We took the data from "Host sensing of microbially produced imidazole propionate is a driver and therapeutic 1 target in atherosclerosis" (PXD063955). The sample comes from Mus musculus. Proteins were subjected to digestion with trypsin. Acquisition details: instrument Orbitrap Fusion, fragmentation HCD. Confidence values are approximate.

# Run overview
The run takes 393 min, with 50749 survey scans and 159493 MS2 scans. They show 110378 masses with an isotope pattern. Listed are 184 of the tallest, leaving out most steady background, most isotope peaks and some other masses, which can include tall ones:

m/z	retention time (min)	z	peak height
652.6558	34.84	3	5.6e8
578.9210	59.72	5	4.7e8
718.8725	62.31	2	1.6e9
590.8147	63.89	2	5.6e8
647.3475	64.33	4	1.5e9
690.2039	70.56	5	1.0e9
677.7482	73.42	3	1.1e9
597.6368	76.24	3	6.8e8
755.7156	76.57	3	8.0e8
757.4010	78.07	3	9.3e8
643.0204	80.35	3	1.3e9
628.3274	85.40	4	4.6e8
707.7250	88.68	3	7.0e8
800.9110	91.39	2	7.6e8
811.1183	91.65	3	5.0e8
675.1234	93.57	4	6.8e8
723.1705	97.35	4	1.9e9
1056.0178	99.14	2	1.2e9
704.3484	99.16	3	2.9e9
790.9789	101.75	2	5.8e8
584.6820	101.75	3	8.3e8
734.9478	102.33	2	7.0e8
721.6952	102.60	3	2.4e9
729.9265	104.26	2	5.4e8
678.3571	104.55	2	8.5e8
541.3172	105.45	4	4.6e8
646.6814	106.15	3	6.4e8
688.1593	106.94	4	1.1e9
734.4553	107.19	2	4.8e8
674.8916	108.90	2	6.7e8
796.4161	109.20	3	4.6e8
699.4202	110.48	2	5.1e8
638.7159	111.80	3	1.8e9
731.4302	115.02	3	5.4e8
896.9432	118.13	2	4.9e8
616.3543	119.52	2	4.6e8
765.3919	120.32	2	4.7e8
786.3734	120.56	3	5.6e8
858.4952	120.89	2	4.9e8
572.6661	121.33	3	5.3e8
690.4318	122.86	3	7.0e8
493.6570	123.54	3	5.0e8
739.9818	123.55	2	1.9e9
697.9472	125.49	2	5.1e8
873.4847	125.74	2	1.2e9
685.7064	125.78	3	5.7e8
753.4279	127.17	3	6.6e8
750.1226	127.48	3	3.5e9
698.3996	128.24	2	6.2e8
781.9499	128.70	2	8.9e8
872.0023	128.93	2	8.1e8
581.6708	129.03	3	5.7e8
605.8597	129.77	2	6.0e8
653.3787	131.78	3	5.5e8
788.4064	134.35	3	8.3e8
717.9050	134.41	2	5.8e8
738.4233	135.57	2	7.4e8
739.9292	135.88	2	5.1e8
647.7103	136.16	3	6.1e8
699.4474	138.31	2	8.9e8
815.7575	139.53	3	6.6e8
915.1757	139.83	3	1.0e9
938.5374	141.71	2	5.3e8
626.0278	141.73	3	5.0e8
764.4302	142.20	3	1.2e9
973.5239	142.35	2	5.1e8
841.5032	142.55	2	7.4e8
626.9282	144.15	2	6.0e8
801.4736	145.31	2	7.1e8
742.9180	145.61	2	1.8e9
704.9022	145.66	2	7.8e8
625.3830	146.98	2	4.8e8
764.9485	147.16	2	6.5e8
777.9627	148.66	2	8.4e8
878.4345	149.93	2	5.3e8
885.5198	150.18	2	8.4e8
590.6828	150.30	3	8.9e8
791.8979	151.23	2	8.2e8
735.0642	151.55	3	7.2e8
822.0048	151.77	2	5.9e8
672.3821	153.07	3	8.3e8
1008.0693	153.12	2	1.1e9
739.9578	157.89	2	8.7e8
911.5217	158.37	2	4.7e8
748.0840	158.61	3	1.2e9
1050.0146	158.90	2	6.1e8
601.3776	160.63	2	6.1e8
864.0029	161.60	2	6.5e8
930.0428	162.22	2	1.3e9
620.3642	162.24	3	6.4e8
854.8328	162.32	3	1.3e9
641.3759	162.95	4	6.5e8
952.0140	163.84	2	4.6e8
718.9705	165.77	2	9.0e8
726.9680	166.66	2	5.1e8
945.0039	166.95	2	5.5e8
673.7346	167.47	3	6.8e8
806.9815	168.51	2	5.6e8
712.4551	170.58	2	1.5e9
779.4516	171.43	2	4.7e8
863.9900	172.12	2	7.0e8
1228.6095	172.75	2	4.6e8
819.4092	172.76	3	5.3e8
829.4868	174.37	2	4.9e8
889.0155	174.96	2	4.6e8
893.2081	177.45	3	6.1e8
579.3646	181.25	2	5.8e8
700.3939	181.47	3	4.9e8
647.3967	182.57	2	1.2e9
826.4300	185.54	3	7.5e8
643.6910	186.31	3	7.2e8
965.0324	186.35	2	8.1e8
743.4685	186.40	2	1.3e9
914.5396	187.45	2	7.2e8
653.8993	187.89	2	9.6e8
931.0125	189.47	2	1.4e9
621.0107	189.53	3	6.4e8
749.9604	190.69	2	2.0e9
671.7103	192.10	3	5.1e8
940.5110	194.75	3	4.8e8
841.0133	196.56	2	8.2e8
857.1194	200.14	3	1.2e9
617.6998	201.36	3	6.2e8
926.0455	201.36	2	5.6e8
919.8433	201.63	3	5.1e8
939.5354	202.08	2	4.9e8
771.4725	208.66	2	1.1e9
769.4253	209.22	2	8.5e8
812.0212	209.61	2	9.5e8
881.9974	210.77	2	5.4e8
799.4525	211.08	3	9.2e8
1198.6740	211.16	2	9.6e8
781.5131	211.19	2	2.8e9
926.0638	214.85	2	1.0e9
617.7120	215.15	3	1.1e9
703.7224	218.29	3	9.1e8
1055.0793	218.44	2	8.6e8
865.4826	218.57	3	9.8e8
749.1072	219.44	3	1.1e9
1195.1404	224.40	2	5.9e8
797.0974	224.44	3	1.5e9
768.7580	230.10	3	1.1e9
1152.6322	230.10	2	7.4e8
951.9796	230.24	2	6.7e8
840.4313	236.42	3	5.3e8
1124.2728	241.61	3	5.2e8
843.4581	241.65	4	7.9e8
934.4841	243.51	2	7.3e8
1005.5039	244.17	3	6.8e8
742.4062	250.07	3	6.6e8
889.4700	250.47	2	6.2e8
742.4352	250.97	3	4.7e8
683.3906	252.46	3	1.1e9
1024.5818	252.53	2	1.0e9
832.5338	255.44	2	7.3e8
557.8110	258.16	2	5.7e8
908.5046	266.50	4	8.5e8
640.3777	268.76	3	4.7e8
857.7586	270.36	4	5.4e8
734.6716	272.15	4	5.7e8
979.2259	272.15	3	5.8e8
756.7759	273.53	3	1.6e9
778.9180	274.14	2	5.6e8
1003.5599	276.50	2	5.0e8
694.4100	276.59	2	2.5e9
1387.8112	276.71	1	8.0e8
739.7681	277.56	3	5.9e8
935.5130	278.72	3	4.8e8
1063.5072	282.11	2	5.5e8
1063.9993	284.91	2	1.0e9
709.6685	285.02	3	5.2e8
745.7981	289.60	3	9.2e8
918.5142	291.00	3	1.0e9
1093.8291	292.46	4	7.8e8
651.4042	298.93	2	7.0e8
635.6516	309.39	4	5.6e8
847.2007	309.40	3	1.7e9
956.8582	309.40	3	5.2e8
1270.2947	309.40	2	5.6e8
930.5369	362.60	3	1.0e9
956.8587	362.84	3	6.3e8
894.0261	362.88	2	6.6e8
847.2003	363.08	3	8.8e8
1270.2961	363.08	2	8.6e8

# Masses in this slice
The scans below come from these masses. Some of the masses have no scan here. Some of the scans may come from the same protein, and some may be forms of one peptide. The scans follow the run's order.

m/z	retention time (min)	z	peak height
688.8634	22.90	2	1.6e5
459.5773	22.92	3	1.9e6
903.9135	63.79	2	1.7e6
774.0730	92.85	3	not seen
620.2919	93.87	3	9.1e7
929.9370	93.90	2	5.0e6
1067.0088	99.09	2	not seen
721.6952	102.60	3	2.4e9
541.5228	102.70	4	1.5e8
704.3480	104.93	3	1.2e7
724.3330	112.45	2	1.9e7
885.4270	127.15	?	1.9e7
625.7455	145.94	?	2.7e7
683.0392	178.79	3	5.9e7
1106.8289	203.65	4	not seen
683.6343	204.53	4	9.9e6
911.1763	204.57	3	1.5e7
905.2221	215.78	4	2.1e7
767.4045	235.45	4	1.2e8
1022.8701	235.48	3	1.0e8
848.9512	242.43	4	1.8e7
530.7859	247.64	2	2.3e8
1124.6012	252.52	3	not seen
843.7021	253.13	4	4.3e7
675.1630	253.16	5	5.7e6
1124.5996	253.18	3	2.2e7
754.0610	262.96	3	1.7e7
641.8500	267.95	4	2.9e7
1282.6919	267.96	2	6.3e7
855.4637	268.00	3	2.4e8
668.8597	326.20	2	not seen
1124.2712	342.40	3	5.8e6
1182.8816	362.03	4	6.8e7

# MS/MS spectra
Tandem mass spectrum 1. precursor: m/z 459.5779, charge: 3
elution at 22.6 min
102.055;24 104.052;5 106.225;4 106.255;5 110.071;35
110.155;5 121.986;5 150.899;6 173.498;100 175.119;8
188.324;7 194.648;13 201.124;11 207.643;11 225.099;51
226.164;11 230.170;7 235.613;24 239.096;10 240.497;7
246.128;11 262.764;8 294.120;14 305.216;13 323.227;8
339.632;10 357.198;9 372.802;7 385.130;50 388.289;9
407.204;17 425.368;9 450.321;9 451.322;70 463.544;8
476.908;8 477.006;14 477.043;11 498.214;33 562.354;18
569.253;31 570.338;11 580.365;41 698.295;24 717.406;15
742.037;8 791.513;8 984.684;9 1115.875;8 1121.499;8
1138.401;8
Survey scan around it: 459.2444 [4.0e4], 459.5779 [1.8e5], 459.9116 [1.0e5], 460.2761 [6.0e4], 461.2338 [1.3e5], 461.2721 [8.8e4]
Assignments:
mz,ion
451.322,y1
226.164,y1^2
580.365,y2
225.099,b2
385.130,b3
498.214,b4
569.253,b5
698.295,b6
562.354,y2-H2O
102.055,imm(E)
110.071,imm(H)
305.216,tag ion
Possible identities:
1. SHC(+57.02)IAEVEK(+304.21)	0.99
Protein: Albumin (ALB, P02769, Bos taurus), a common contaminant

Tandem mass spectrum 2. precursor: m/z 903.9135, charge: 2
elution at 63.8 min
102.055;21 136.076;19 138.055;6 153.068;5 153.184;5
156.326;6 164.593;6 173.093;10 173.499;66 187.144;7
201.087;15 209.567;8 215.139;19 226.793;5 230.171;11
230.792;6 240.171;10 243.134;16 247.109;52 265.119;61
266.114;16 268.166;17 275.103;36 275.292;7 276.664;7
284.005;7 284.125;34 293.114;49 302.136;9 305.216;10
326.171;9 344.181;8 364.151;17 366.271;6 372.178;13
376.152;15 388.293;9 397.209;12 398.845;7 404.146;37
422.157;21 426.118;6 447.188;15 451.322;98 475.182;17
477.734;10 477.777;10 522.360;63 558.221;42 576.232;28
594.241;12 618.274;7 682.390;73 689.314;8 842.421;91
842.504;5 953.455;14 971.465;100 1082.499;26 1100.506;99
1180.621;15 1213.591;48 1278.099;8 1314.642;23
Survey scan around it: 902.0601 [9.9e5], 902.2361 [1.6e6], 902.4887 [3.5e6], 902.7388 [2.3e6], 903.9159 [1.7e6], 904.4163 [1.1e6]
Assignments:
mz,ion
451.322,y1
522.360,y2
682.390,y3
842.421,y4
971.465,y5
1100.506,y6
1213.591,y7
1314.642,y8
293.114,b2
422.157,b3
594.241,b5
953.455,y5-H2O
1082.499,y6-H2O
275.103,b2-H2O
404.146,b3-H2O
475.182,b4-H2O
576.232,b5-H2O
689.314,b6-H2O
102.055,a1
265.119,a2
173.093,internal-AT
187.144,internal-TL-CO
201.087,internal-EA
215.139,internal-TL
243.134,internal-LE
284.125,internal-EAT-H2O
302.136,internal-EAT
326.171,internal-TLE-H2O
344.181,internal-TLE
364.151,internal-YEA
372.178,internal-LEE
136.076,imm(Y)
305.216,tag ion
Possible identities:
1. EYEATLEEC(+57.02)C(+57.02)AK(+304.21)	0.99
Protein: Albumin (ALB, P02769, Bos taurus), a common contaminant

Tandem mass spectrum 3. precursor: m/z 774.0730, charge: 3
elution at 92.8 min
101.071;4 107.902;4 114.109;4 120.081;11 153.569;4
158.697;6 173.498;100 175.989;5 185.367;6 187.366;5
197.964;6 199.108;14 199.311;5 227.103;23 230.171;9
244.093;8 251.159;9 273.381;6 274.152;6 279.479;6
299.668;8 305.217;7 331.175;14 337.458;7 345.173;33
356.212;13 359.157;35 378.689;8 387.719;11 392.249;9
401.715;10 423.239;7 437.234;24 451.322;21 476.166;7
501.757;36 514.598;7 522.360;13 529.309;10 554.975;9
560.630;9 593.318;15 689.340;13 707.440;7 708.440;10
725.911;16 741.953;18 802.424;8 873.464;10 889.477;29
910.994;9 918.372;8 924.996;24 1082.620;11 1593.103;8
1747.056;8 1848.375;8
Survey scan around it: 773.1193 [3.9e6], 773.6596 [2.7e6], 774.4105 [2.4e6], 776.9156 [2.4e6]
Assignments:
mz,ion
359.157,y3
392.249,b1
529.309,b2
689.340,b3
345.173,b3^2
802.424,b4
401.715,b4^2
873.464,b5
437.234,b5^2
501.757,b6^2
889.477,b10^2
924.996,b11^2
244.093,y2-H2O
305.217,tag ion
Possible identities:
1. (+304.21)-SHC(+57.02)IAEVEK(+304.21)DAIPEN	0.99
Protein: Albumin (ALB, P02769, Bos taurus), a common contaminant

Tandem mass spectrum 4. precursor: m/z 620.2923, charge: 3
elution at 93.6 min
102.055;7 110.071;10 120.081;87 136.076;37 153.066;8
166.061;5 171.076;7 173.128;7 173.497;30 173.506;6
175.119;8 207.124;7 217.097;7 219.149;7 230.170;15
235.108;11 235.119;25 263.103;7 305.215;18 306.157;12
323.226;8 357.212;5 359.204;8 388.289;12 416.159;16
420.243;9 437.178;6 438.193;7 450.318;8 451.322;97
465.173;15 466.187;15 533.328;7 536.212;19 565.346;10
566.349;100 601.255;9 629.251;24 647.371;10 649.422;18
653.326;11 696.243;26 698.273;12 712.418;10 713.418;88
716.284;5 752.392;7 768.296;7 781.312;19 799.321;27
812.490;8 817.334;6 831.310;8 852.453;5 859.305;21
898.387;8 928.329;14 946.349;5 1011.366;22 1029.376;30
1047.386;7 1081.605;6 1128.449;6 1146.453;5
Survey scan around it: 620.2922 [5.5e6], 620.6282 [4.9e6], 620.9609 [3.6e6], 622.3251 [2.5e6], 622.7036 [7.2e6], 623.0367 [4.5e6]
Assignments:
mz,ion
451.322,y1
566.349,y2
713.418,y3
357.212,y3^2
812.490,y4
465.173,b4
536.212,b5
696.243,b6
859.305,b7
1047.386,b9
1146.453,b10
653.326,y8-H2O^2
928.329,b8-H2O
1029.376,b9-H2O
1128.449,b10-H2O
437.178,a4
831.310,a7
207.124,internal-PH-CO
235.108,internal-FD-CO
235.119,internal-PH
263.103,internal-FD
306.157,internal-PHA
466.187,internal-PHAC(+57.02)
629.251,internal-PHAC(+57.02)Y
716.284,internal-PHAC(+57.02)YS
110.071,imm(H)
120.081,imm(F)
136.076,imm(Y)
305.215,tag ion
Possible identities:
1. DDPHAC(+57.02)YSTVFDK(+304.21)	0.99
Protein: Albumin (ALB, P02769, Bos taurus), a common contaminant

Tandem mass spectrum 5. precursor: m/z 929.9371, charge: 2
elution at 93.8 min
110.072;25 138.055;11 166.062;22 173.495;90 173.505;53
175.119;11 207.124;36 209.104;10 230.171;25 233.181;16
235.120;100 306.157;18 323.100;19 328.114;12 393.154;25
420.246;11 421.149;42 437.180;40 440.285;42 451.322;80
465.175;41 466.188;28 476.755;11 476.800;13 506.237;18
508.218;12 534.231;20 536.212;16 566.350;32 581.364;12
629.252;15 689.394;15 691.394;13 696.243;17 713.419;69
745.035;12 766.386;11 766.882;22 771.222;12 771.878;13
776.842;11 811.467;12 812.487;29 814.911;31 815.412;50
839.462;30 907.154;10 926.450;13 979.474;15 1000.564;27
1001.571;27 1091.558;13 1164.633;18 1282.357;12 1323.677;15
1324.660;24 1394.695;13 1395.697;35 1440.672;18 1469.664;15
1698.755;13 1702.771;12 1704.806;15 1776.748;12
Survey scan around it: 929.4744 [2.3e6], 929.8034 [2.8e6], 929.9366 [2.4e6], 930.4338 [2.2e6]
The same neutral mass as scan 4, at another charge and at about the same time. Shared peaks include scan 4's b4, b5, b6, y1, y2, y3 and y4.
Assignments:
mz,ion
451.322,y1
566.350,y2
713.419,y3
812.487,y4
1000.564,y6
1394.695,y9
766.386,y10^2
814.911,y11^2
328.114,b3
465.175,b4
536.212,b5
696.243,b6
421.149,b7-H2O^2
437.180,a4
508.218,a5
306.157,internal-PHA
466.188,internal-PHAC(+57.02)
629.252,internal-PHAC(+57.02)Y
110.072,imm(H)
815.412,y11^2 M+1
1001.571,y6 M+1
Possible identities:
1. DDPHAC(+57.02)YSTVFDK(+304.21)	0.99
Protein: Albumin (ALB, P02769, Bos taurus), a common contaminant

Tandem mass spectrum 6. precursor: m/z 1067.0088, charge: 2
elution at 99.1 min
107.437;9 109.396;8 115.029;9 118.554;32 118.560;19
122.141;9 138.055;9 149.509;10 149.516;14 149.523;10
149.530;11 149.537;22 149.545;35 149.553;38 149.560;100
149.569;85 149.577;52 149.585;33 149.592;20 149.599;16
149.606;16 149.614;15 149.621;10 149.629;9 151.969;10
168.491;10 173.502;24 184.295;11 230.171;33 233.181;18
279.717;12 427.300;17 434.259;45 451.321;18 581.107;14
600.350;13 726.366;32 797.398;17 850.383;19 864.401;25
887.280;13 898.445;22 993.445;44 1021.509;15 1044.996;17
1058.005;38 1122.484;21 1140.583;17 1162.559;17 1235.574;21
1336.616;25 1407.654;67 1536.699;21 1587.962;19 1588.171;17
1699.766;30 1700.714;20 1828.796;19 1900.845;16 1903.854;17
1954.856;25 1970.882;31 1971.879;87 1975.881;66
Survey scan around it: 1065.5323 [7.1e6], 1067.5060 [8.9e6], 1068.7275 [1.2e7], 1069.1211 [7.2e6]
Assignments:
mz,ion
451.321,y1
993.445,y5
1122.484,y6
1235.574,y7
1336.616,y8
1407.654,y9
1536.699,y10
1699.766,y11
850.383,y11^2
434.259,b1
726.366,b3
797.398,b4
898.445,b5
1140.583,b7
1058.005,parent-H2O^2
Possible identities:
1. (+304.21)-EYEATLEEC(+57.02)C(+57.02)AK(+304.21) plus a sodium ion in place of a proton (+21.982 Da), site not determined	0.90
Protein: Albumin (ALB, P02769, Bos taurus), a common contaminant

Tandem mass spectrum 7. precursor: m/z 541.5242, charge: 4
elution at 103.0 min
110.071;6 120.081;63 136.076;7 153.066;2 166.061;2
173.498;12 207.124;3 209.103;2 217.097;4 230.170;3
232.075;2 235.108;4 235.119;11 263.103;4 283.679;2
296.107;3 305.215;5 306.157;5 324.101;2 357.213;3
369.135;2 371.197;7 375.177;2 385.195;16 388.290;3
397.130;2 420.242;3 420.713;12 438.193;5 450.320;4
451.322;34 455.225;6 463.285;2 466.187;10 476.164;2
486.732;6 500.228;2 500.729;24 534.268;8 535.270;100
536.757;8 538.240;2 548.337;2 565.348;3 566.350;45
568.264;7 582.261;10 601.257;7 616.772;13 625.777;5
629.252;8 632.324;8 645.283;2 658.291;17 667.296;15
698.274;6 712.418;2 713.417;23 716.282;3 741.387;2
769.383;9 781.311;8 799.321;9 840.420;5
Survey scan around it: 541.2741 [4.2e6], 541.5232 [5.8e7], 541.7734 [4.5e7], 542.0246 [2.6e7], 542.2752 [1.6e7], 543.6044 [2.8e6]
Compared with scan 5, this peptide measures about 304.21 Da heavier. Recurring here: that scan's y1, y2 and y3. Moved by the same mass: that scan's b3 to 632.324, b4 to 769.383, b5 to 840.420.
Assignments:
mz,ion
451.322,y1
566.350,y2
283.679,y2^2
713.417,y3
357.213,y3^2
420.242,b1
535.270,b2
632.324,b3
769.383,b4
385.195,b4^2
840.420,b5
420.713,b5^2
500.729,b6^2
582.261,b7^2
625.777,b8^2
548.337,y2-H2O
616.772,b8-H2O^2
667.296,b9-H2O^2
741.387,a4
207.124,internal-PH-CO
209.103,internal-HA
232.075,internal-AC(+57.02)
235.108,internal-FD-CO
235.119,internal-PH
263.103,internal-FD
296.107,internal-C(+57.02)Y-CO
306.157,internal-PHA
324.101,internal-C(+57.02)Y
369.135,internal-HAC(+57.02)
466.187,internal-PHAC(+57.02)
629.252,internal-PHAC(+57.02)Y
716.282,internal-PHAC(+57.02)YS
110.071,imm(H)
120.081,imm(F)
136.076,imm(Y)
305.215,tag ion
Possible identities:
1. (+304.21)-DDPHAC(+57.02)YSTVFDK(+304.21)	0.99
Protein: Albumin (ALB, P02769, Bos taurus), a common contaminant

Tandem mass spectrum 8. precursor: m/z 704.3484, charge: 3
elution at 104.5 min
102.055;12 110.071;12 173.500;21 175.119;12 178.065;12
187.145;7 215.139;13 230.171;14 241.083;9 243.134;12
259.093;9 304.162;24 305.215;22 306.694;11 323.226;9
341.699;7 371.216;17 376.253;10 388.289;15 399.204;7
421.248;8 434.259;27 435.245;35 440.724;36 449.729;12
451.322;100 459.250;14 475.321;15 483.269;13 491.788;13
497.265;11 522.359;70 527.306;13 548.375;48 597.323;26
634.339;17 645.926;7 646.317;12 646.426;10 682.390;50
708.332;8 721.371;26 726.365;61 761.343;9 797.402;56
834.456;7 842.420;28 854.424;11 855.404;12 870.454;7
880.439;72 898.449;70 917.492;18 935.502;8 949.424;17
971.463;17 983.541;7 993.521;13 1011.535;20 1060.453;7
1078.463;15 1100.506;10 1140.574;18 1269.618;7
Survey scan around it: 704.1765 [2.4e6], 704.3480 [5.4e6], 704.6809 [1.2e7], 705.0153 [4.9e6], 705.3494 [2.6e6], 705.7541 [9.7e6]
Against scan 2, the neutral mass is about 304.21 Da heavier. Shared peaks include scan 2's y1, y2, y3, y4, y5 and y6. Moved by the same mass: scan 2's b2 to 597.323, b3 to 726.365, b5 to 898.449.
Assignments:
mz,ion
451.322,y1
522.359,y2
682.390,y3
341.699,y3^2
842.420,y4
971.463,y5
1100.506,y6
434.259,b1
597.323,b2
726.365,b3
797.402,b4
898.449,b5
1011.535,b6
1140.574,b7
1269.618,b8
880.439,b5-H2O
993.521,b6-H2O
870.454,a5
983.541,a6
187.145,internal-TL-CO
215.139,internal-TL
241.083,internal-EE-H2O
243.134,internal-LE
259.093,internal-EE
102.055,imm(E)
305.215,tag ion
Possible identities:
1. (+304.21)-EYEATLEEC(+57.02)C(+57.02)AK(+304.21)	0.99
Protein: Albumin (ALB, P02769, Bos taurus), a common contaminant

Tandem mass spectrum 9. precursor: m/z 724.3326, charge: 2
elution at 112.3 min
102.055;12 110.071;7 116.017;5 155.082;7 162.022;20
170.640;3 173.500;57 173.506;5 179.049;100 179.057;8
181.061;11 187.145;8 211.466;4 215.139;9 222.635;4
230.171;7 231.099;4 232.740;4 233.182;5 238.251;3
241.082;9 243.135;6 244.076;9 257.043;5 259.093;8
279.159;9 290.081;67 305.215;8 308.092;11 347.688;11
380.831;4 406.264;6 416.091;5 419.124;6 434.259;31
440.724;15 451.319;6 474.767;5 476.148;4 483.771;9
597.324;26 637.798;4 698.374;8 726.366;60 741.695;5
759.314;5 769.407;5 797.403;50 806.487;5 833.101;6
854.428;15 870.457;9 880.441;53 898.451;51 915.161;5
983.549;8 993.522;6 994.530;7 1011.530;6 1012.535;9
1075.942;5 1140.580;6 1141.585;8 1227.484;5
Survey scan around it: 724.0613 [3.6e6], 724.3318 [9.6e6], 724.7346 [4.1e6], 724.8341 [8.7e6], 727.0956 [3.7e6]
Compared with scan 8, this peptide measures about 663.37 Da lighter. Shared peaks include scan 8's b1, b2, b3, b4, b5, b6 and b7. Moved by the same mass: scan 8's y4 to 179.049 (y1 here), y5 to 308.092 (y2 here).
Assignments:
mz,ion
179.049,y1
308.092,y2
434.259,b1
597.324,b2
726.366,b3
797.403,b4
898.451,b5
1011.530,b6
1140.580,b7
290.081,y2-H2O
419.124,y3-H2O
880.441,b5-H2O
993.522,b6-H2O
406.264,a1
698.374,a3
769.407,a4
870.457,a5
187.145,internal-TL-CO
215.139,internal-TL
231.099,internal-EE-CO
241.082,internal-EE-H2O
243.135,internal-LE
259.093,internal-EE
102.055,imm(E)
305.215,tag ion
994.530,b6-H2O M+1
1141.585,b7 M+1
Possible identities:
1. (+304.21)-EYEATLEEC(+57.02)	0.99
Protein: Albumin (ALB, P02769, Bos taurus), a common contaminant

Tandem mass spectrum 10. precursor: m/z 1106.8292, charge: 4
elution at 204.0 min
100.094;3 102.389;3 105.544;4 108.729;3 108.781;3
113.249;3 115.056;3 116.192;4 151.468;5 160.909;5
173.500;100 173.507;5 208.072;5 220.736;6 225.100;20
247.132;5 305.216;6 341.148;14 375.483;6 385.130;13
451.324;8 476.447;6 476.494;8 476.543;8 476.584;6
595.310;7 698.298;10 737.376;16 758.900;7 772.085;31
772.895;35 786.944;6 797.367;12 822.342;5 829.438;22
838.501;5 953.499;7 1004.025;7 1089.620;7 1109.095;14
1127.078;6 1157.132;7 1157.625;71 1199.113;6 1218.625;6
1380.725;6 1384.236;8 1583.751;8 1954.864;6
Against scan 1, this peptide measures about 3047.58 Da heavier. Shared peaks include that scan's b2, b3, b6 and y1.
Assignments:
mz,ion
451.324,y1
786.944,y8^2
953.499,y11^2
1004.025,y12^2
1109.095,y14^2
1157.625,y15^2
772.085,y15^3
1384.236,y19^2
225.100,b2
385.130,b3
698.298,b6
797.367,b7
737.376,b10^2
772.895,b11^2
829.438,b12^2
341.148,internal-PEN
595.310,internal-PPLTAD
305.216,tag ion
Possible identities:
1. SHC(+57.02)IAEVEK(+304.21)DAIPENLPPLTADFAEDK(+304.21)DVC(+57.02)K(+304.21)	0.90
Protein: Albumin (ALB, P02769, Bos taurus), a common contaminant

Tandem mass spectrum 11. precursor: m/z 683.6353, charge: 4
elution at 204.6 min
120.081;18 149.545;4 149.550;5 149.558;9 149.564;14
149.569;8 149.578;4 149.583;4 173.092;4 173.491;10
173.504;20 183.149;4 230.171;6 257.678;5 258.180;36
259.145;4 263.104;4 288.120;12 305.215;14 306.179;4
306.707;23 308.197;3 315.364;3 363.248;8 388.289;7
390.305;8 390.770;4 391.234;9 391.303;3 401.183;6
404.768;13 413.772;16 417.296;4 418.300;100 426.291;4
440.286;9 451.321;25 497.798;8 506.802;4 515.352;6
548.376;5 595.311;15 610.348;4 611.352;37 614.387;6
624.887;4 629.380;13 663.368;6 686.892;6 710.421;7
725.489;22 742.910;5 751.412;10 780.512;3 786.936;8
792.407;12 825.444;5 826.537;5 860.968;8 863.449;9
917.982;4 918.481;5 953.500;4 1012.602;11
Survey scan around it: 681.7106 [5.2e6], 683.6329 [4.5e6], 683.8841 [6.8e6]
Against scan 10, this peptide measures about 1692.78 Da lighter. Shared peaks include scan 10's y1, y8^2 and y11^2.
Assignments:
mz,ion
451.321,y1
611.352,y2
306.179,y2^2
710.421,y3
825.444,y4
629.380,y5^2
686.892,y6^2
751.412,y7^2
786.936,y8^2
917.982,y10^2
953.500,y11^2
418.300,b1
515.352,b2
725.489,b4
826.537,b5
1012.602,b7
390.305,a1
173.092,internal-TA
263.104,internal-DF
288.120,internal-TAD
308.197,internal-PPL
595.311,internal-PPLTAD
663.368,internal-DK(+304.21)D
792.407,internal-EDK(+304.21)D
120.081,imm(F)
305.215,tag ion
918.481,y10^2 M+1
Possible identities:
1. (+304.21)-LPPLTADFAEDK(+304.21)DVC(+57.02)K(+304.21)	0.99
Protein: Albumin (ALB, P02769, Bos taurus), a common contaminant

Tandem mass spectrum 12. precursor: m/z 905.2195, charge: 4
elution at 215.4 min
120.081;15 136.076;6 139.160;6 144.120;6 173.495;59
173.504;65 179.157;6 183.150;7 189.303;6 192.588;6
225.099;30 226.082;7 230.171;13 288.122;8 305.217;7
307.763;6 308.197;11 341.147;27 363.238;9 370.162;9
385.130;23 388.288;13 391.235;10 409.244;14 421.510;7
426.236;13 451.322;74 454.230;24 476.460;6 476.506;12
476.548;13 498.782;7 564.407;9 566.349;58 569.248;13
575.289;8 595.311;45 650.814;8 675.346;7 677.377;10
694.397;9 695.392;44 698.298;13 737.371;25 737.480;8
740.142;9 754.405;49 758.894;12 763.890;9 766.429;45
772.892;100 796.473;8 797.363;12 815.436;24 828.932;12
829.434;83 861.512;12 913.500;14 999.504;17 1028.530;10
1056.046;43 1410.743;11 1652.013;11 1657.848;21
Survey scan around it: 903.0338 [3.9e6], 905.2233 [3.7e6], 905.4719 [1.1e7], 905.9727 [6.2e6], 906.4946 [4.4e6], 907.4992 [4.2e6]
Compared with scan 10, this peptide measures about 806.44 Da lighter. The peaks in common include scan 10's b2, b3, b6, b7, b10^2, b11^2, b12^2 and y1. Shifted by that mass, divided by the ion's charge: that scan's y15^2 to 754.405 (y11^2 here).
Assignments:
mz,ion
451.322,y1
566.349,y2
695.392,y3
766.429,y4
913.500,y5
1028.530,y6
1410.743,y10
754.405,y11^2
225.099,b2
385.130,b3
569.248,b5
698.298,b6
797.363,b7
737.371,b10^2
772.892,b11^2
1657.848,b12
829.434,b12^2
999.504,b15^2
1056.046,b16^2
677.377,y3-H2O
763.890,b11-H2O^2
288.122,internal-TAD
308.197,internal-LPP
341.147,internal-PEN
409.244,internal-PPLT
454.230,internal-IPEN
595.311,internal-PPLTAD
120.081,imm(F)
305.217,tag ion
Possible identities:
1. SHC(+57.02)IAEVEK(+304.21)DAIPENLPPLTADFAEDK(+304.21)	0.99
Protein: Albumin (ALB, P02769, Bos taurus), a common contaminant

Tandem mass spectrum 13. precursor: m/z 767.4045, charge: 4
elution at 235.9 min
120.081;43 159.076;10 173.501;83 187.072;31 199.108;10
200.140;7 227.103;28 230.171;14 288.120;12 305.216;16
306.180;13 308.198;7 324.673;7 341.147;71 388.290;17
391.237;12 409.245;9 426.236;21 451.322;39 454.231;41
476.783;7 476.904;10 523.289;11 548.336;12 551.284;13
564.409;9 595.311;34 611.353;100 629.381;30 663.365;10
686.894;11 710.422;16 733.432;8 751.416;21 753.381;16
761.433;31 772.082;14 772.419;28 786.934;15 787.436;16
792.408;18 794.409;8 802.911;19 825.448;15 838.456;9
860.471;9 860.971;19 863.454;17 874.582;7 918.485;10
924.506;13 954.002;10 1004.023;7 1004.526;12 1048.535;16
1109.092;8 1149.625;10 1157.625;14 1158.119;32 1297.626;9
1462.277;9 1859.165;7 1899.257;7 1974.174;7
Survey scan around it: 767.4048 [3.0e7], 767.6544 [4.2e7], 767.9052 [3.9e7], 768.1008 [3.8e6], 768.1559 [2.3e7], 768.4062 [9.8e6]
Against scan 11, the neutral mass is about 335.08 Da heavier. Shared peaks include scan 11's y2, y2^2, y3, y4, y5^2, y6^2, y7^2 and y8^2. Shifted by that mass: that scan's b1 to 753.381 (b7 here).
Assignments:
mz,ion
451.322,y1
611.353,y2
306.180,y2^2
710.422,y3
825.448,y4
629.381,y5^2
686.894,y6^2
751.416,y7^2
786.934,y8^2
860.471,y9^2
1004.023,y12^2
1109.092,y14^2
1157.625,y15^2
772.082,y15^3
187.072,b2
753.381,b7
159.076,a2
288.120,internal-TAD
308.198,internal-LPP
341.147,internal-PEN
409.245,internal-PPLT
454.231,internal-IPEN
551.284,internal-PENLP
595.311,internal-PPLTAD
663.365,internal-DK(+304.21)D
792.408,internal-EDK(+304.21)D
120.081,imm(F)
305.216,tag ion
772.419,y15^3 M+1
787.436,y8^2 M+1
1004.526,y12^2 M+1
1158.119,y15^2 M+1
Possible identities:
1. DAIPENLPPLTADFAEDK(+304.21)DVC(+57.02)K(+304.21)	0.99
Protein: Albumin (ALB, P02769, Bos taurus), a common contaminant

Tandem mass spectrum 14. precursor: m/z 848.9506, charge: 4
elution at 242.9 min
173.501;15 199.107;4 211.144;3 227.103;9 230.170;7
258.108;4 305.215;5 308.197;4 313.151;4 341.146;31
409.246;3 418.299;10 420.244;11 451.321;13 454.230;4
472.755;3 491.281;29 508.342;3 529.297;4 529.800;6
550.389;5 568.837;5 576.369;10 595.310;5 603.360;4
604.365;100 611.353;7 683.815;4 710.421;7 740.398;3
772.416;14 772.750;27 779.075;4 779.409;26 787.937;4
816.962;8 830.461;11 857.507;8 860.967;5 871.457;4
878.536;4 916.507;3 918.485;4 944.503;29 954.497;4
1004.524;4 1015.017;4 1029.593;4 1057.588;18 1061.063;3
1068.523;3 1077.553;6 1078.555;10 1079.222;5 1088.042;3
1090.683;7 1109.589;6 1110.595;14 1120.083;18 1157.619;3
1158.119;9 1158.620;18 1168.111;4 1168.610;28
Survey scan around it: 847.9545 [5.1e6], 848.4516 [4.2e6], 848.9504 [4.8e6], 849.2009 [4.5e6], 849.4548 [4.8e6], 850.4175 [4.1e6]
Against scan 13, the neutral mass is about 326.18 Da heavier. Recurring here: that scan's y1, y2 and y3.
Assignments:
mz,ion
451.321,y1
611.353,y2
710.421,y3
1015.017,y12^2
1120.083,y14^2
1168.610,y15^2
779.409,y15^3
420.244,b1
491.281,b2
604.365,b3
830.461,b5
944.503,b6
1057.588,b7
576.369,a3
916.507,a6
1029.593,a7
199.107,internal-PE-CO
211.144,internal-IP
227.103,internal-PE
308.197,internal-LPP
341.146,internal-PEN
409.246,internal-PPLT
454.230,internal-IPEN
305.215,tag ion
Possible identities:
1. (+304.21)-DAIPENLPPLTADFAEDK(+304.21)DVC(+57.02)K(+304.21) + a sodium ion in place of a proton (+21.982 Da) (site open)	0.90
Protein: Albumin (ALB, P02769, Bos taurus), a common contaminant

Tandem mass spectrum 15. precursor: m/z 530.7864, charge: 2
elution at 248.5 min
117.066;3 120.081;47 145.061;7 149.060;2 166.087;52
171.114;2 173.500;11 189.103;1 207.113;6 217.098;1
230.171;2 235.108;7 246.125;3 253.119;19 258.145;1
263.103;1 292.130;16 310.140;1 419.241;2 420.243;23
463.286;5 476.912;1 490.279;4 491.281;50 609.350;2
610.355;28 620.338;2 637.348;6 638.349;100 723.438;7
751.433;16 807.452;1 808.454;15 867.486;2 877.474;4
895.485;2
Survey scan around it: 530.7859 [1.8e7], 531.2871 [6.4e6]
Assignments:
mz,ion
166.087,y1
253.119,y2
310.140,y3
420.243,b1
491.281,b2
638.349,b3
751.433,b4
808.454,b5
895.485,b6
235.108,y2-H2O
292.130,y3-H2O
620.338,b3-H2O
877.474,b6-H2O
463.286,a2
610.355,a3
723.438,a4
867.486,a6
117.066,internal-GS-CO
145.061,internal-GS
171.114,internal-LG
258.145,internal-LGS
120.081,imm(F)
Possible identities:
1. (+304.21)-DAFLGSF	0.99
Protein: Albumin (ALB, P02769, Bos taurus), a common contaminant

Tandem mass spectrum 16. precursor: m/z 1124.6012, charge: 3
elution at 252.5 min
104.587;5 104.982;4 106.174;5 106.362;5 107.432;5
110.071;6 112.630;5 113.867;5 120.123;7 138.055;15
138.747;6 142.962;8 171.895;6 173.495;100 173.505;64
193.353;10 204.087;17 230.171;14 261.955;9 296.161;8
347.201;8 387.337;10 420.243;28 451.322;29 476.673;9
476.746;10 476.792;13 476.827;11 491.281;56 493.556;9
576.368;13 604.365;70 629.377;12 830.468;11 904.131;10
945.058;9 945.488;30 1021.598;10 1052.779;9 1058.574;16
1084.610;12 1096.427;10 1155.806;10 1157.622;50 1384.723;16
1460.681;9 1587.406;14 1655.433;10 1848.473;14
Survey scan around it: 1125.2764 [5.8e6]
Relative to scan 13, this peptide measures about 305.19 Da heavier. The peaks in common include scan 13's y1, y5^2 and y15^2. Moved by the same mass: scan 13's b7 to 1058.574.
Assignments:
mz,ion
451.322,y1
629.377,y5^2
1157.622,y15^2
1384.723,y19^2
420.243,b1
491.281,b2
604.365,b3
830.468,b5
945.488,b6
1058.574,b7
347.201,y3-NH3^2
576.368,a3
Possible identities:
1. (+304.21)-DAIPEN(+0.98)LPPLTADFAEDK(+304.21)DVC(+57.02)K(+304.21)	0.90
Protein: Albumin (ALB, P02769, Bos taurus), a common contaminant

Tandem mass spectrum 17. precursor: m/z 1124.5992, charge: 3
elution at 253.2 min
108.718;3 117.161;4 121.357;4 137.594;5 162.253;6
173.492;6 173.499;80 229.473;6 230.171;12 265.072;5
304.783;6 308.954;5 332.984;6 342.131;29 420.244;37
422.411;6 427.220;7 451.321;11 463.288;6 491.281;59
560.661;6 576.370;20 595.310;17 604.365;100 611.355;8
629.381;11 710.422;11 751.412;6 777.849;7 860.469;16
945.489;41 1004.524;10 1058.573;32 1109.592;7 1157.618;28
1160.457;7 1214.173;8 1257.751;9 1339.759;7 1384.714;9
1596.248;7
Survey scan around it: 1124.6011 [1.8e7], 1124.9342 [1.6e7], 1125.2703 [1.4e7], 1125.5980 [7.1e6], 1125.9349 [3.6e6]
Same precursor as scan 16. The peaks in common include scan 16's b2, b3, b6, b7, y1, y5^2, y15^2 and y19^2.
Assignments:
mz,ion
451.321,y1
611.355,y2
710.422,y3
1257.751,y5
629.381,y5^2
751.412,y7^2
860.469,y9^2
1157.618,y15^2
1214.173,y16^2
1384.714,y19^2
420.244,b1
491.281,b2
604.365,b3
945.489,b6
1058.573,b7
463.288,a2
576.370,a3
342.131,internal-PEN(+0.98)
595.310,internal-PPLTAD
Possible identities:
1. (+304.21)-DAIPEN(+0.98)LPPLTADFAEDK(+304.21)DVC(+57.02)K(+304.21)	0.98
Protein: Albumin (ALB, P02769, Bos taurus), a common contaminant

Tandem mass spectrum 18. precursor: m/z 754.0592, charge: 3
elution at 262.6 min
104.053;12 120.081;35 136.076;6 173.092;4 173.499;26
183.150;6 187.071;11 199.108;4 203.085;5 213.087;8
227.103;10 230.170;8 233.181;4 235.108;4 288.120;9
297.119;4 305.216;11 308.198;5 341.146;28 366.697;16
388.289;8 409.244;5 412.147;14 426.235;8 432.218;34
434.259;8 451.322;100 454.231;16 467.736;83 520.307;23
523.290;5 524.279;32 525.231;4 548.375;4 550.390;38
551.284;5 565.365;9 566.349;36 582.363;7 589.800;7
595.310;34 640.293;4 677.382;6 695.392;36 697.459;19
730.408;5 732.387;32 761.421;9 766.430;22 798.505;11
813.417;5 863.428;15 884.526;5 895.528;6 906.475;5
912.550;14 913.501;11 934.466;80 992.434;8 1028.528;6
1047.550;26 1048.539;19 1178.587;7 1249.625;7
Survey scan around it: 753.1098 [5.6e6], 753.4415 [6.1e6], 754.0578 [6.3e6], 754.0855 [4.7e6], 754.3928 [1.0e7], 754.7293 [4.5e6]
Relative to scan 12, this peptide measures about 1357.69 Da lighter. Recurring here: that scan's y1, y2, y3, y4, y5 and y6.
Assignments:
mz,ion
451.322,y1
566.349,y2
695.392,y3
766.430,y4
913.501,y5
1028.528,y6
187.071,b2
640.293,b6
677.382,y3-H2O
288.120,internal-TAD
308.198,internal-LPP
341.146,internal-PEN
409.244,internal-PPLT
454.231,internal-IPEN
551.284,internal-PENLP
595.310,internal-PPLTAD
120.081,imm(F)
305.216,tag ion
Possible identities:
1. DAIPENLPPLTADFAEDK(+304.21)	0.90
Protein: Albumin (ALB, P02769, Bos taurus), a common contaminant

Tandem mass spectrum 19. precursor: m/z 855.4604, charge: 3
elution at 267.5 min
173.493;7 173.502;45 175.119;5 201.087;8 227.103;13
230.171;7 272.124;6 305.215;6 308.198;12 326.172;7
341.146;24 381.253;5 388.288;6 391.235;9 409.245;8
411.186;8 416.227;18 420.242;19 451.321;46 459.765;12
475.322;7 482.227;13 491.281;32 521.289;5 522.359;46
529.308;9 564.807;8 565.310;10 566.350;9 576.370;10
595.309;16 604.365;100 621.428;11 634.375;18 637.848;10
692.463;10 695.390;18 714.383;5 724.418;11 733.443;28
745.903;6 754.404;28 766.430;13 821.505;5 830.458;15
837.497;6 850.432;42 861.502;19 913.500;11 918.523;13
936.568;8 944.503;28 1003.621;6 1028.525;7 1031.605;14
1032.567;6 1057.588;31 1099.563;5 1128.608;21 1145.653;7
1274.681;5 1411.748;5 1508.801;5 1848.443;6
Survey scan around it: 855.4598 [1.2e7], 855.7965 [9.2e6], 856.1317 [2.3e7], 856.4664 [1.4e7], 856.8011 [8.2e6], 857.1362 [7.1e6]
Compared with scan 18, the neutral mass is about 304.20 Da heavier. Recurring here: scan 18's y1, y2, y3, y4, y5 and y6. Shifted by that mass: scan 18's b2 to 491.281, b6 to 944.503.
Assignments:
mz,ion
451.321,y1
566.350,y2
695.390,y3
766.430,y4
913.500,y5
1028.525,y6
1099.563,y7
754.404,y11^2
420.242,b1
491.281,b2
604.365,b3
830.458,b5
944.503,b6
1057.588,b7
576.370,a3
308.198,internal-LPP
341.146,internal-PEN
409.245,internal-PPLT
595.309,internal-PPLTAD
305.215,tag ion
Possible identities:
1. (+304.21)-DAIPENLPPLTADFAEDK(+304.21)	0.99
Protein: Albumin (ALB, P02769, Bos taurus), a common contaminant
Looks chimeric with: (+304.21)-DTLVQGLNEAGDDLEAVAK(+304.21), charge 3, m/z 856.13; its peaks: b2 521.289, y2 522.359, y3 621.428, b3 634.375, y4 692.463, b4 733.443, y5 821.505, b5 861.502, b6 918.523, b7 1031.605, b8 1145.653

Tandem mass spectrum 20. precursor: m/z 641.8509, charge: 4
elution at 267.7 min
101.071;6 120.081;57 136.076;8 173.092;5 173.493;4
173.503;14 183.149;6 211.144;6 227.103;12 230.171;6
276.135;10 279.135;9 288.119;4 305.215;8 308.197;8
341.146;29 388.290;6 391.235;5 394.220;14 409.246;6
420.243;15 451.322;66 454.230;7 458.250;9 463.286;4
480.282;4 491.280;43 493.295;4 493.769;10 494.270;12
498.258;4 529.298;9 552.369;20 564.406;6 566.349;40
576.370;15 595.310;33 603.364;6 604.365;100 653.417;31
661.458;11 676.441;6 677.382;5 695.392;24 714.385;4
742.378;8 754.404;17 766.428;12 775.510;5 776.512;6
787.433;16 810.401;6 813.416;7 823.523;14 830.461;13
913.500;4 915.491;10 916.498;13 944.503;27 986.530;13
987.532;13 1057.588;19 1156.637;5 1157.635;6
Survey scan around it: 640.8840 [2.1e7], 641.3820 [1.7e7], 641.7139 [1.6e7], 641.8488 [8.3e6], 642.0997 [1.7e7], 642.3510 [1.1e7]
The same neutral mass as scan 19, at another charge and at about the same time. Recurring here: scan 19's b6, b7, y1, y2, y3, y4, y5 and y11^2.
Assignments:
mz,ion
451.322,y1
566.349,y2
695.392,y3
766.428,y4
913.500,y5
754.404,y11^2
420.243,b1
491.280,b2
604.365,b3
830.461,b5
944.503,b6
1057.588,b7
677.382,y3-H2O
463.286,a2
576.370,a3
173.092,internal-TA
183.149,internal-IP-CO
211.144,internal-IP
227.103,internal-PE
288.119,internal-TAD
308.197,internal-LPP
341.146,internal-PEN
409.246,internal-PPLT
454.230,internal-IPEN
480.282,internal-PPLTA
498.258,internal-PLTAD
595.310,internal-PPLTAD
120.081,imm(F)
305.215,tag ion
Possible identities:
1. (+304.21)-DAIPENLPPLTADFAEDK(+304.21)	0.99
Protein: Albumin (ALB, P02769, Bos taurus), a common contaminant

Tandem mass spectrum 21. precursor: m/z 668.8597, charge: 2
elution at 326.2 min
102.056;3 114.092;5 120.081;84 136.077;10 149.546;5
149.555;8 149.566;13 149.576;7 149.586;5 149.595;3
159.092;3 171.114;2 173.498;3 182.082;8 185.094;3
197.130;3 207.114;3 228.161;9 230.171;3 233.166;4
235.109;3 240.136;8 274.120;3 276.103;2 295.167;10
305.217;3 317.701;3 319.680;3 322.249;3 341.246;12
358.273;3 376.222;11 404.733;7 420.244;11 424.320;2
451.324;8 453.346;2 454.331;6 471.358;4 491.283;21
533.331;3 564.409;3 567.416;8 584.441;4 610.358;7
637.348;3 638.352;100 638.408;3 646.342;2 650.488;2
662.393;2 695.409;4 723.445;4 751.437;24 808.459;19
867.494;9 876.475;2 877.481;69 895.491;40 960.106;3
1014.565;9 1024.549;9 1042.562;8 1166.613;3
Against scan 15, the neutral mass is about 276.15 Da heavier. The peaks in common include scan 15's b1, b2, b3, b4, b5 and b6.
Assignments:
mz,ion
182.082,y1
295.167,y2
420.244,b1
491.283,b2
638.352,b3
751.437,b4
808.459,b5
895.491,b6
1042.562,b7
877.481,b6-H2O
1024.549,b7-H2O
610.358,a3
723.445,a4
867.494,a6
1014.565,a7
171.114,internal-LG
207.114,internal-SF-CO
235.109,internal-SF
120.081,imm(F)
136.077,imm(Y)
305.217,tag ion
Possible identities:
1. (+304.21)-DAFLGSFLY	0.99
Protein: Albumin (ALB, P02769, Bos taurus), a common contaminant

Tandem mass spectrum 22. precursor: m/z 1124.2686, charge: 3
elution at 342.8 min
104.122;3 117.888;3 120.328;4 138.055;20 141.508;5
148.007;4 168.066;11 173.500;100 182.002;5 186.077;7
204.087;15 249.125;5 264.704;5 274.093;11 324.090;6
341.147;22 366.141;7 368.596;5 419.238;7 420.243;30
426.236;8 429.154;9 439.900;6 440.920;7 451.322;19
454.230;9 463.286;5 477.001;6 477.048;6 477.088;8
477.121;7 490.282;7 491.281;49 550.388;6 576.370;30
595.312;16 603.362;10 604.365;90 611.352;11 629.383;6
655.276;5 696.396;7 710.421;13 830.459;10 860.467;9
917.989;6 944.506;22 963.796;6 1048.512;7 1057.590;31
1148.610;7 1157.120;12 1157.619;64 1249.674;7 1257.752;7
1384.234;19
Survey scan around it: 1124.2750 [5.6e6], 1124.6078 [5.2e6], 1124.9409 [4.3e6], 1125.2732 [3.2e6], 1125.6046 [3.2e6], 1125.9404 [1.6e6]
Compared with scan 13, the neutral mass is about 304.20 Da heavier. Recurring here: scan 13's y1, y2, y3, y5^2, y9^2 and y15^2. Shifted by that mass: that scan's b7 to 1057.590.
Assignments:
mz,ion
451.322,y1
611.352,y2
710.421,y3
1257.752,y5
629.383,y5^2
860.467,y9^2
917.989,y10^2
1157.619,y15^2
1384.234,y19^2
420.243,b1
491.281,b2
604.365,b3
830.459,b5
944.506,b6
1057.590,b7
1148.610,y15-H2O^2
463.286,a2
576.370,a3
341.147,internal-PEN
454.230,internal-IPEN
595.312,internal-PPLTAD
Possible identities:
1. (+304.21)-DAIPENLPPLTADFAEDK(+304.21)DVC(+57.02)K(+304.21)	0.99
Protein: Albumin (ALB, P02769, Bos taurus), a common contaminant

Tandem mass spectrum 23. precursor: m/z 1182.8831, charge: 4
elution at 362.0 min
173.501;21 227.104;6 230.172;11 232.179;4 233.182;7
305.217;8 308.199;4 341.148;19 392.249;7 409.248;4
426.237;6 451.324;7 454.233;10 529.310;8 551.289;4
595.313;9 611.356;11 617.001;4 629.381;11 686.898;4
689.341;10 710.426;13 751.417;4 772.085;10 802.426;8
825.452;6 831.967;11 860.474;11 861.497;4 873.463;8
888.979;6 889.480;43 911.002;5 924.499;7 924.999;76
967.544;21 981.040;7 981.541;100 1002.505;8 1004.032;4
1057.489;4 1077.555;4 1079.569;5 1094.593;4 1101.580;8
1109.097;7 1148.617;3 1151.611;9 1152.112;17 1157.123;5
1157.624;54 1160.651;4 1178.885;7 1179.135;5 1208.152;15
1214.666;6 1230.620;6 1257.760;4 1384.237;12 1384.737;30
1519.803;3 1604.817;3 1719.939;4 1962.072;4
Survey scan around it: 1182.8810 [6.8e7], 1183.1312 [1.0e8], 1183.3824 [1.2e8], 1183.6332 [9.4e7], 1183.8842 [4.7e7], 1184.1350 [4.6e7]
Relative to scan 10, this peptide measures about 304.22 Da heavier. Shared peaks include scan 10's y1, y12^2, y14^2, y15^2, y15^3 and y19^2. Moved by the same mass, divided by the ion's charge: scan 10's b2 to 529.310, b3 to 689.341, b6 to 1002.505, b7 to 1101.580, b10^2 to 889.480.
Assignments:
mz,ion
451.324,y1
611.356,y2
710.426,y3
825.452,y4
1257.760,y5
629.381,y5^2
686.898,y6^2
751.417,y7^2
1719.939,y9
860.474,y9^2
1004.032,y12^2
1109.097,y14^2
1157.624,y15^2
772.085,y15^3
1384.237,y19^2
392.249,b1
529.310,b2
689.341,b3
802.426,b4
873.463,b5
1002.505,b6
1101.580,b7
551.289,b7^2
1230.620,b8
831.967,b9^2
889.480,b10^2
924.999,b11^2
617.001,b11^3
1962.072,b12
981.541,b12^2
1094.593,b14^2
1151.611,b15^2
1208.152,b16^2
1148.617,y15-H2O^2
227.104,internal-PE
308.199,internal-LPP
341.148,internal-PEN
409.248,internal-PPLT
454.233,internal-IPEN
595.313,internal-PPLTAD
305.217,tag ion
1152.112,b15^2 M+1
1384.737,y19^2 M+1
Possible identities:
1. (+304.21)-SHC(+57.02)IAEVEK(+304.21)DAIPENLPPLTADFAEDK(+304.21)DVC(+57.02)K(+304.21)	0.99
Protein: Albumin (ALB, P02769, Bos taurus), a common contaminant

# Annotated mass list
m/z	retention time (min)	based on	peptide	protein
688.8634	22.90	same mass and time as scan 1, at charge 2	SHC(+57.02)IAEVEK(+304.21)	ALB of Bos taurus, a contaminant
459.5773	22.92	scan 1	SHC(+57.02)IAEVEK(+304.21)	ALB of Bos taurus, a contaminant
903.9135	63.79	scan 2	EYEATLEEC(+57.02)C(+57.02)AK(+304.21)	ALB of Bos taurus, a contaminant
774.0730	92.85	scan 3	(+304.21)-SHC(+57.02)IAEVEK(+304.21)DAIPEN	ALB of Bos taurus, a contaminant
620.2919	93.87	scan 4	DDPHAC(+57.02)YSTVFDK(+304.21)	ALB of Bos taurus, a contaminant
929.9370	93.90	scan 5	DDPHAC(+57.02)YSTVFDK(+304.21)	ALB of Bos taurus, a contaminant
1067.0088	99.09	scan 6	(+304.21)-EYEATLEEC(+57.02)C(+57.02)AK(+304.21) + a sodium ion in place of a proton (+21.982 Da) (site open)	ALB of Bos taurus, a contaminant
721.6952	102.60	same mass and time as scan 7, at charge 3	(+304.21)-DDPHAC(+57.02)YSTVFDK(+304.21)	ALB of Bos taurus, a contaminant
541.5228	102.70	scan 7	(+304.21)-DDPHAC(+57.02)YSTVFDK(+304.21)	ALB of Bos taurus, a contaminant
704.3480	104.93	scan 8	(+304.21)-EYEATLEEC(+57.02)C(+57.02)AK(+304.21)	ALB of Bos taurus, a contaminant
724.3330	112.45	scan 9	(+304.21)-EYEATLEEC(+57.02)	ALB of Bos taurus, a contaminant
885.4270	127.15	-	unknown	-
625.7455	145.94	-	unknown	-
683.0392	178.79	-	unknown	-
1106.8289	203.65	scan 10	SHC(+57.02)IAEVEK(+304.21)DAIPENLPPLTADFAEDK(+304.21)DVC(+57.02)K(+304.21)	ALB of Bos taurus, a contaminant
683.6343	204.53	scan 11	(+304.21)-LPPLTADFAEDK(+304.21)DVC(+57.02)K(+304.21)	ALB of Bos taurus, a contaminant
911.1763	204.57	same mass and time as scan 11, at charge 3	(+304.21)-LPPLTADFAEDK(+304.21)DVC(+57.02)K(+304.21)	ALB of Bos taurus, a contaminant
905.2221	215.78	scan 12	SHC(+57.02)IAEVEK(+304.21)DAIPENLPPLTADFAEDK(+304.21)	ALB of Bos taurus, a contaminant
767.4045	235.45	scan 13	DAIPENLPPLTADFAEDK(+304.21)DVC(+57.02)K(+304.21)	ALB of Bos taurus, a contaminant
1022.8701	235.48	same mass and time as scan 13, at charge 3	DAIPENLPPLTADFAEDK(+304.21)DVC(+57.02)K(+304.21)	ALB of Bos taurus, a contaminant
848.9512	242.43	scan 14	(+304.21)-DAIPENLPPLTADFAEDK(+304.21)DVC(+57.02)K(+304.21) + a sodium ion in place of a proton (+21.982 Da) (site open)	ALB of Bos taurus, a contaminant
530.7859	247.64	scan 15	(+304.21)-DAFLGSF	ALB of Bos taurus, a contaminant
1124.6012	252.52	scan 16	(+304.21)-DAIPEN(+0.98)LPPLTADFAEDK(+304.21)DVC(+57.02)K(+304.21)	ALB of Bos taurus, a contaminant
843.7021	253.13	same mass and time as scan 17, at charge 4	(+304.21)-DAIPEN(+0.98)LPPLTADFAEDK(+304.21)DVC(+57.02)K(+304.21)	ALB of Bos taurus, a contaminant
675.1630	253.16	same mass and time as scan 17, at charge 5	(+304.21)-DAIPEN(+0.98)LPPLTADFAEDK(+304.21)DVC(+57.02)K(+304.21)	ALB of Bos taurus, a contaminant
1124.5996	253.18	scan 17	(+304.21)-DAIPEN(+0.98)LPPLTADFAEDK(+304.21)DVC(+57.02)K(+304.21)	ALB of Bos taurus, a contaminant
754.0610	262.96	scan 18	DAIPENLPPLTADFAEDK(+304.21)	ALB of Bos taurus, a contaminant
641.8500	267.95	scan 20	(+304.21)-DAIPENLPPLTADFAEDK(+304.21)	ALB of Bos taurus, a contaminant
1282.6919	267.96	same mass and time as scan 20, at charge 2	(+304.21)-DAIPENLPPLTADFAEDK(+304.21)	ALB of Bos taurus, a contaminant
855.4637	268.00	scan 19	(+304.21)-DAIPENLPPLTADFAEDK(+304.21)	ALB of Bos taurus, a contaminant
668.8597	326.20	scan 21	(+304.21)-DAFLGSFLY	ALB of Bos taurus, a contaminant
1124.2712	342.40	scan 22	(+304.21)-DAIPENLPPLTADFAEDK(+304.21)DVC(+57.02)K(+304.21)	ALB of Bos taurus, a contaminant
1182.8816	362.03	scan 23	(+304.21)-SHC(+57.02)IAEVEK(+304.21)DAIPENLPPLTADFAEDK(+304.21)DVC(+57.02)K(+304.21)	ALB of Bos taurus, a contaminant

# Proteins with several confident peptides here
- Scans 1, 2, 3, 4, 5, 6, 7, 8, 9, 10, 11, 12, 13, 14, 15, 16, 17, 18, 19, 20, 21, 22 and 23: 12 peptides of Albumin (ALB, P02769, Bos taurus), a common contaminant. These scans cover residues 310-340, 347-355 and 375-399 of its 607 residues.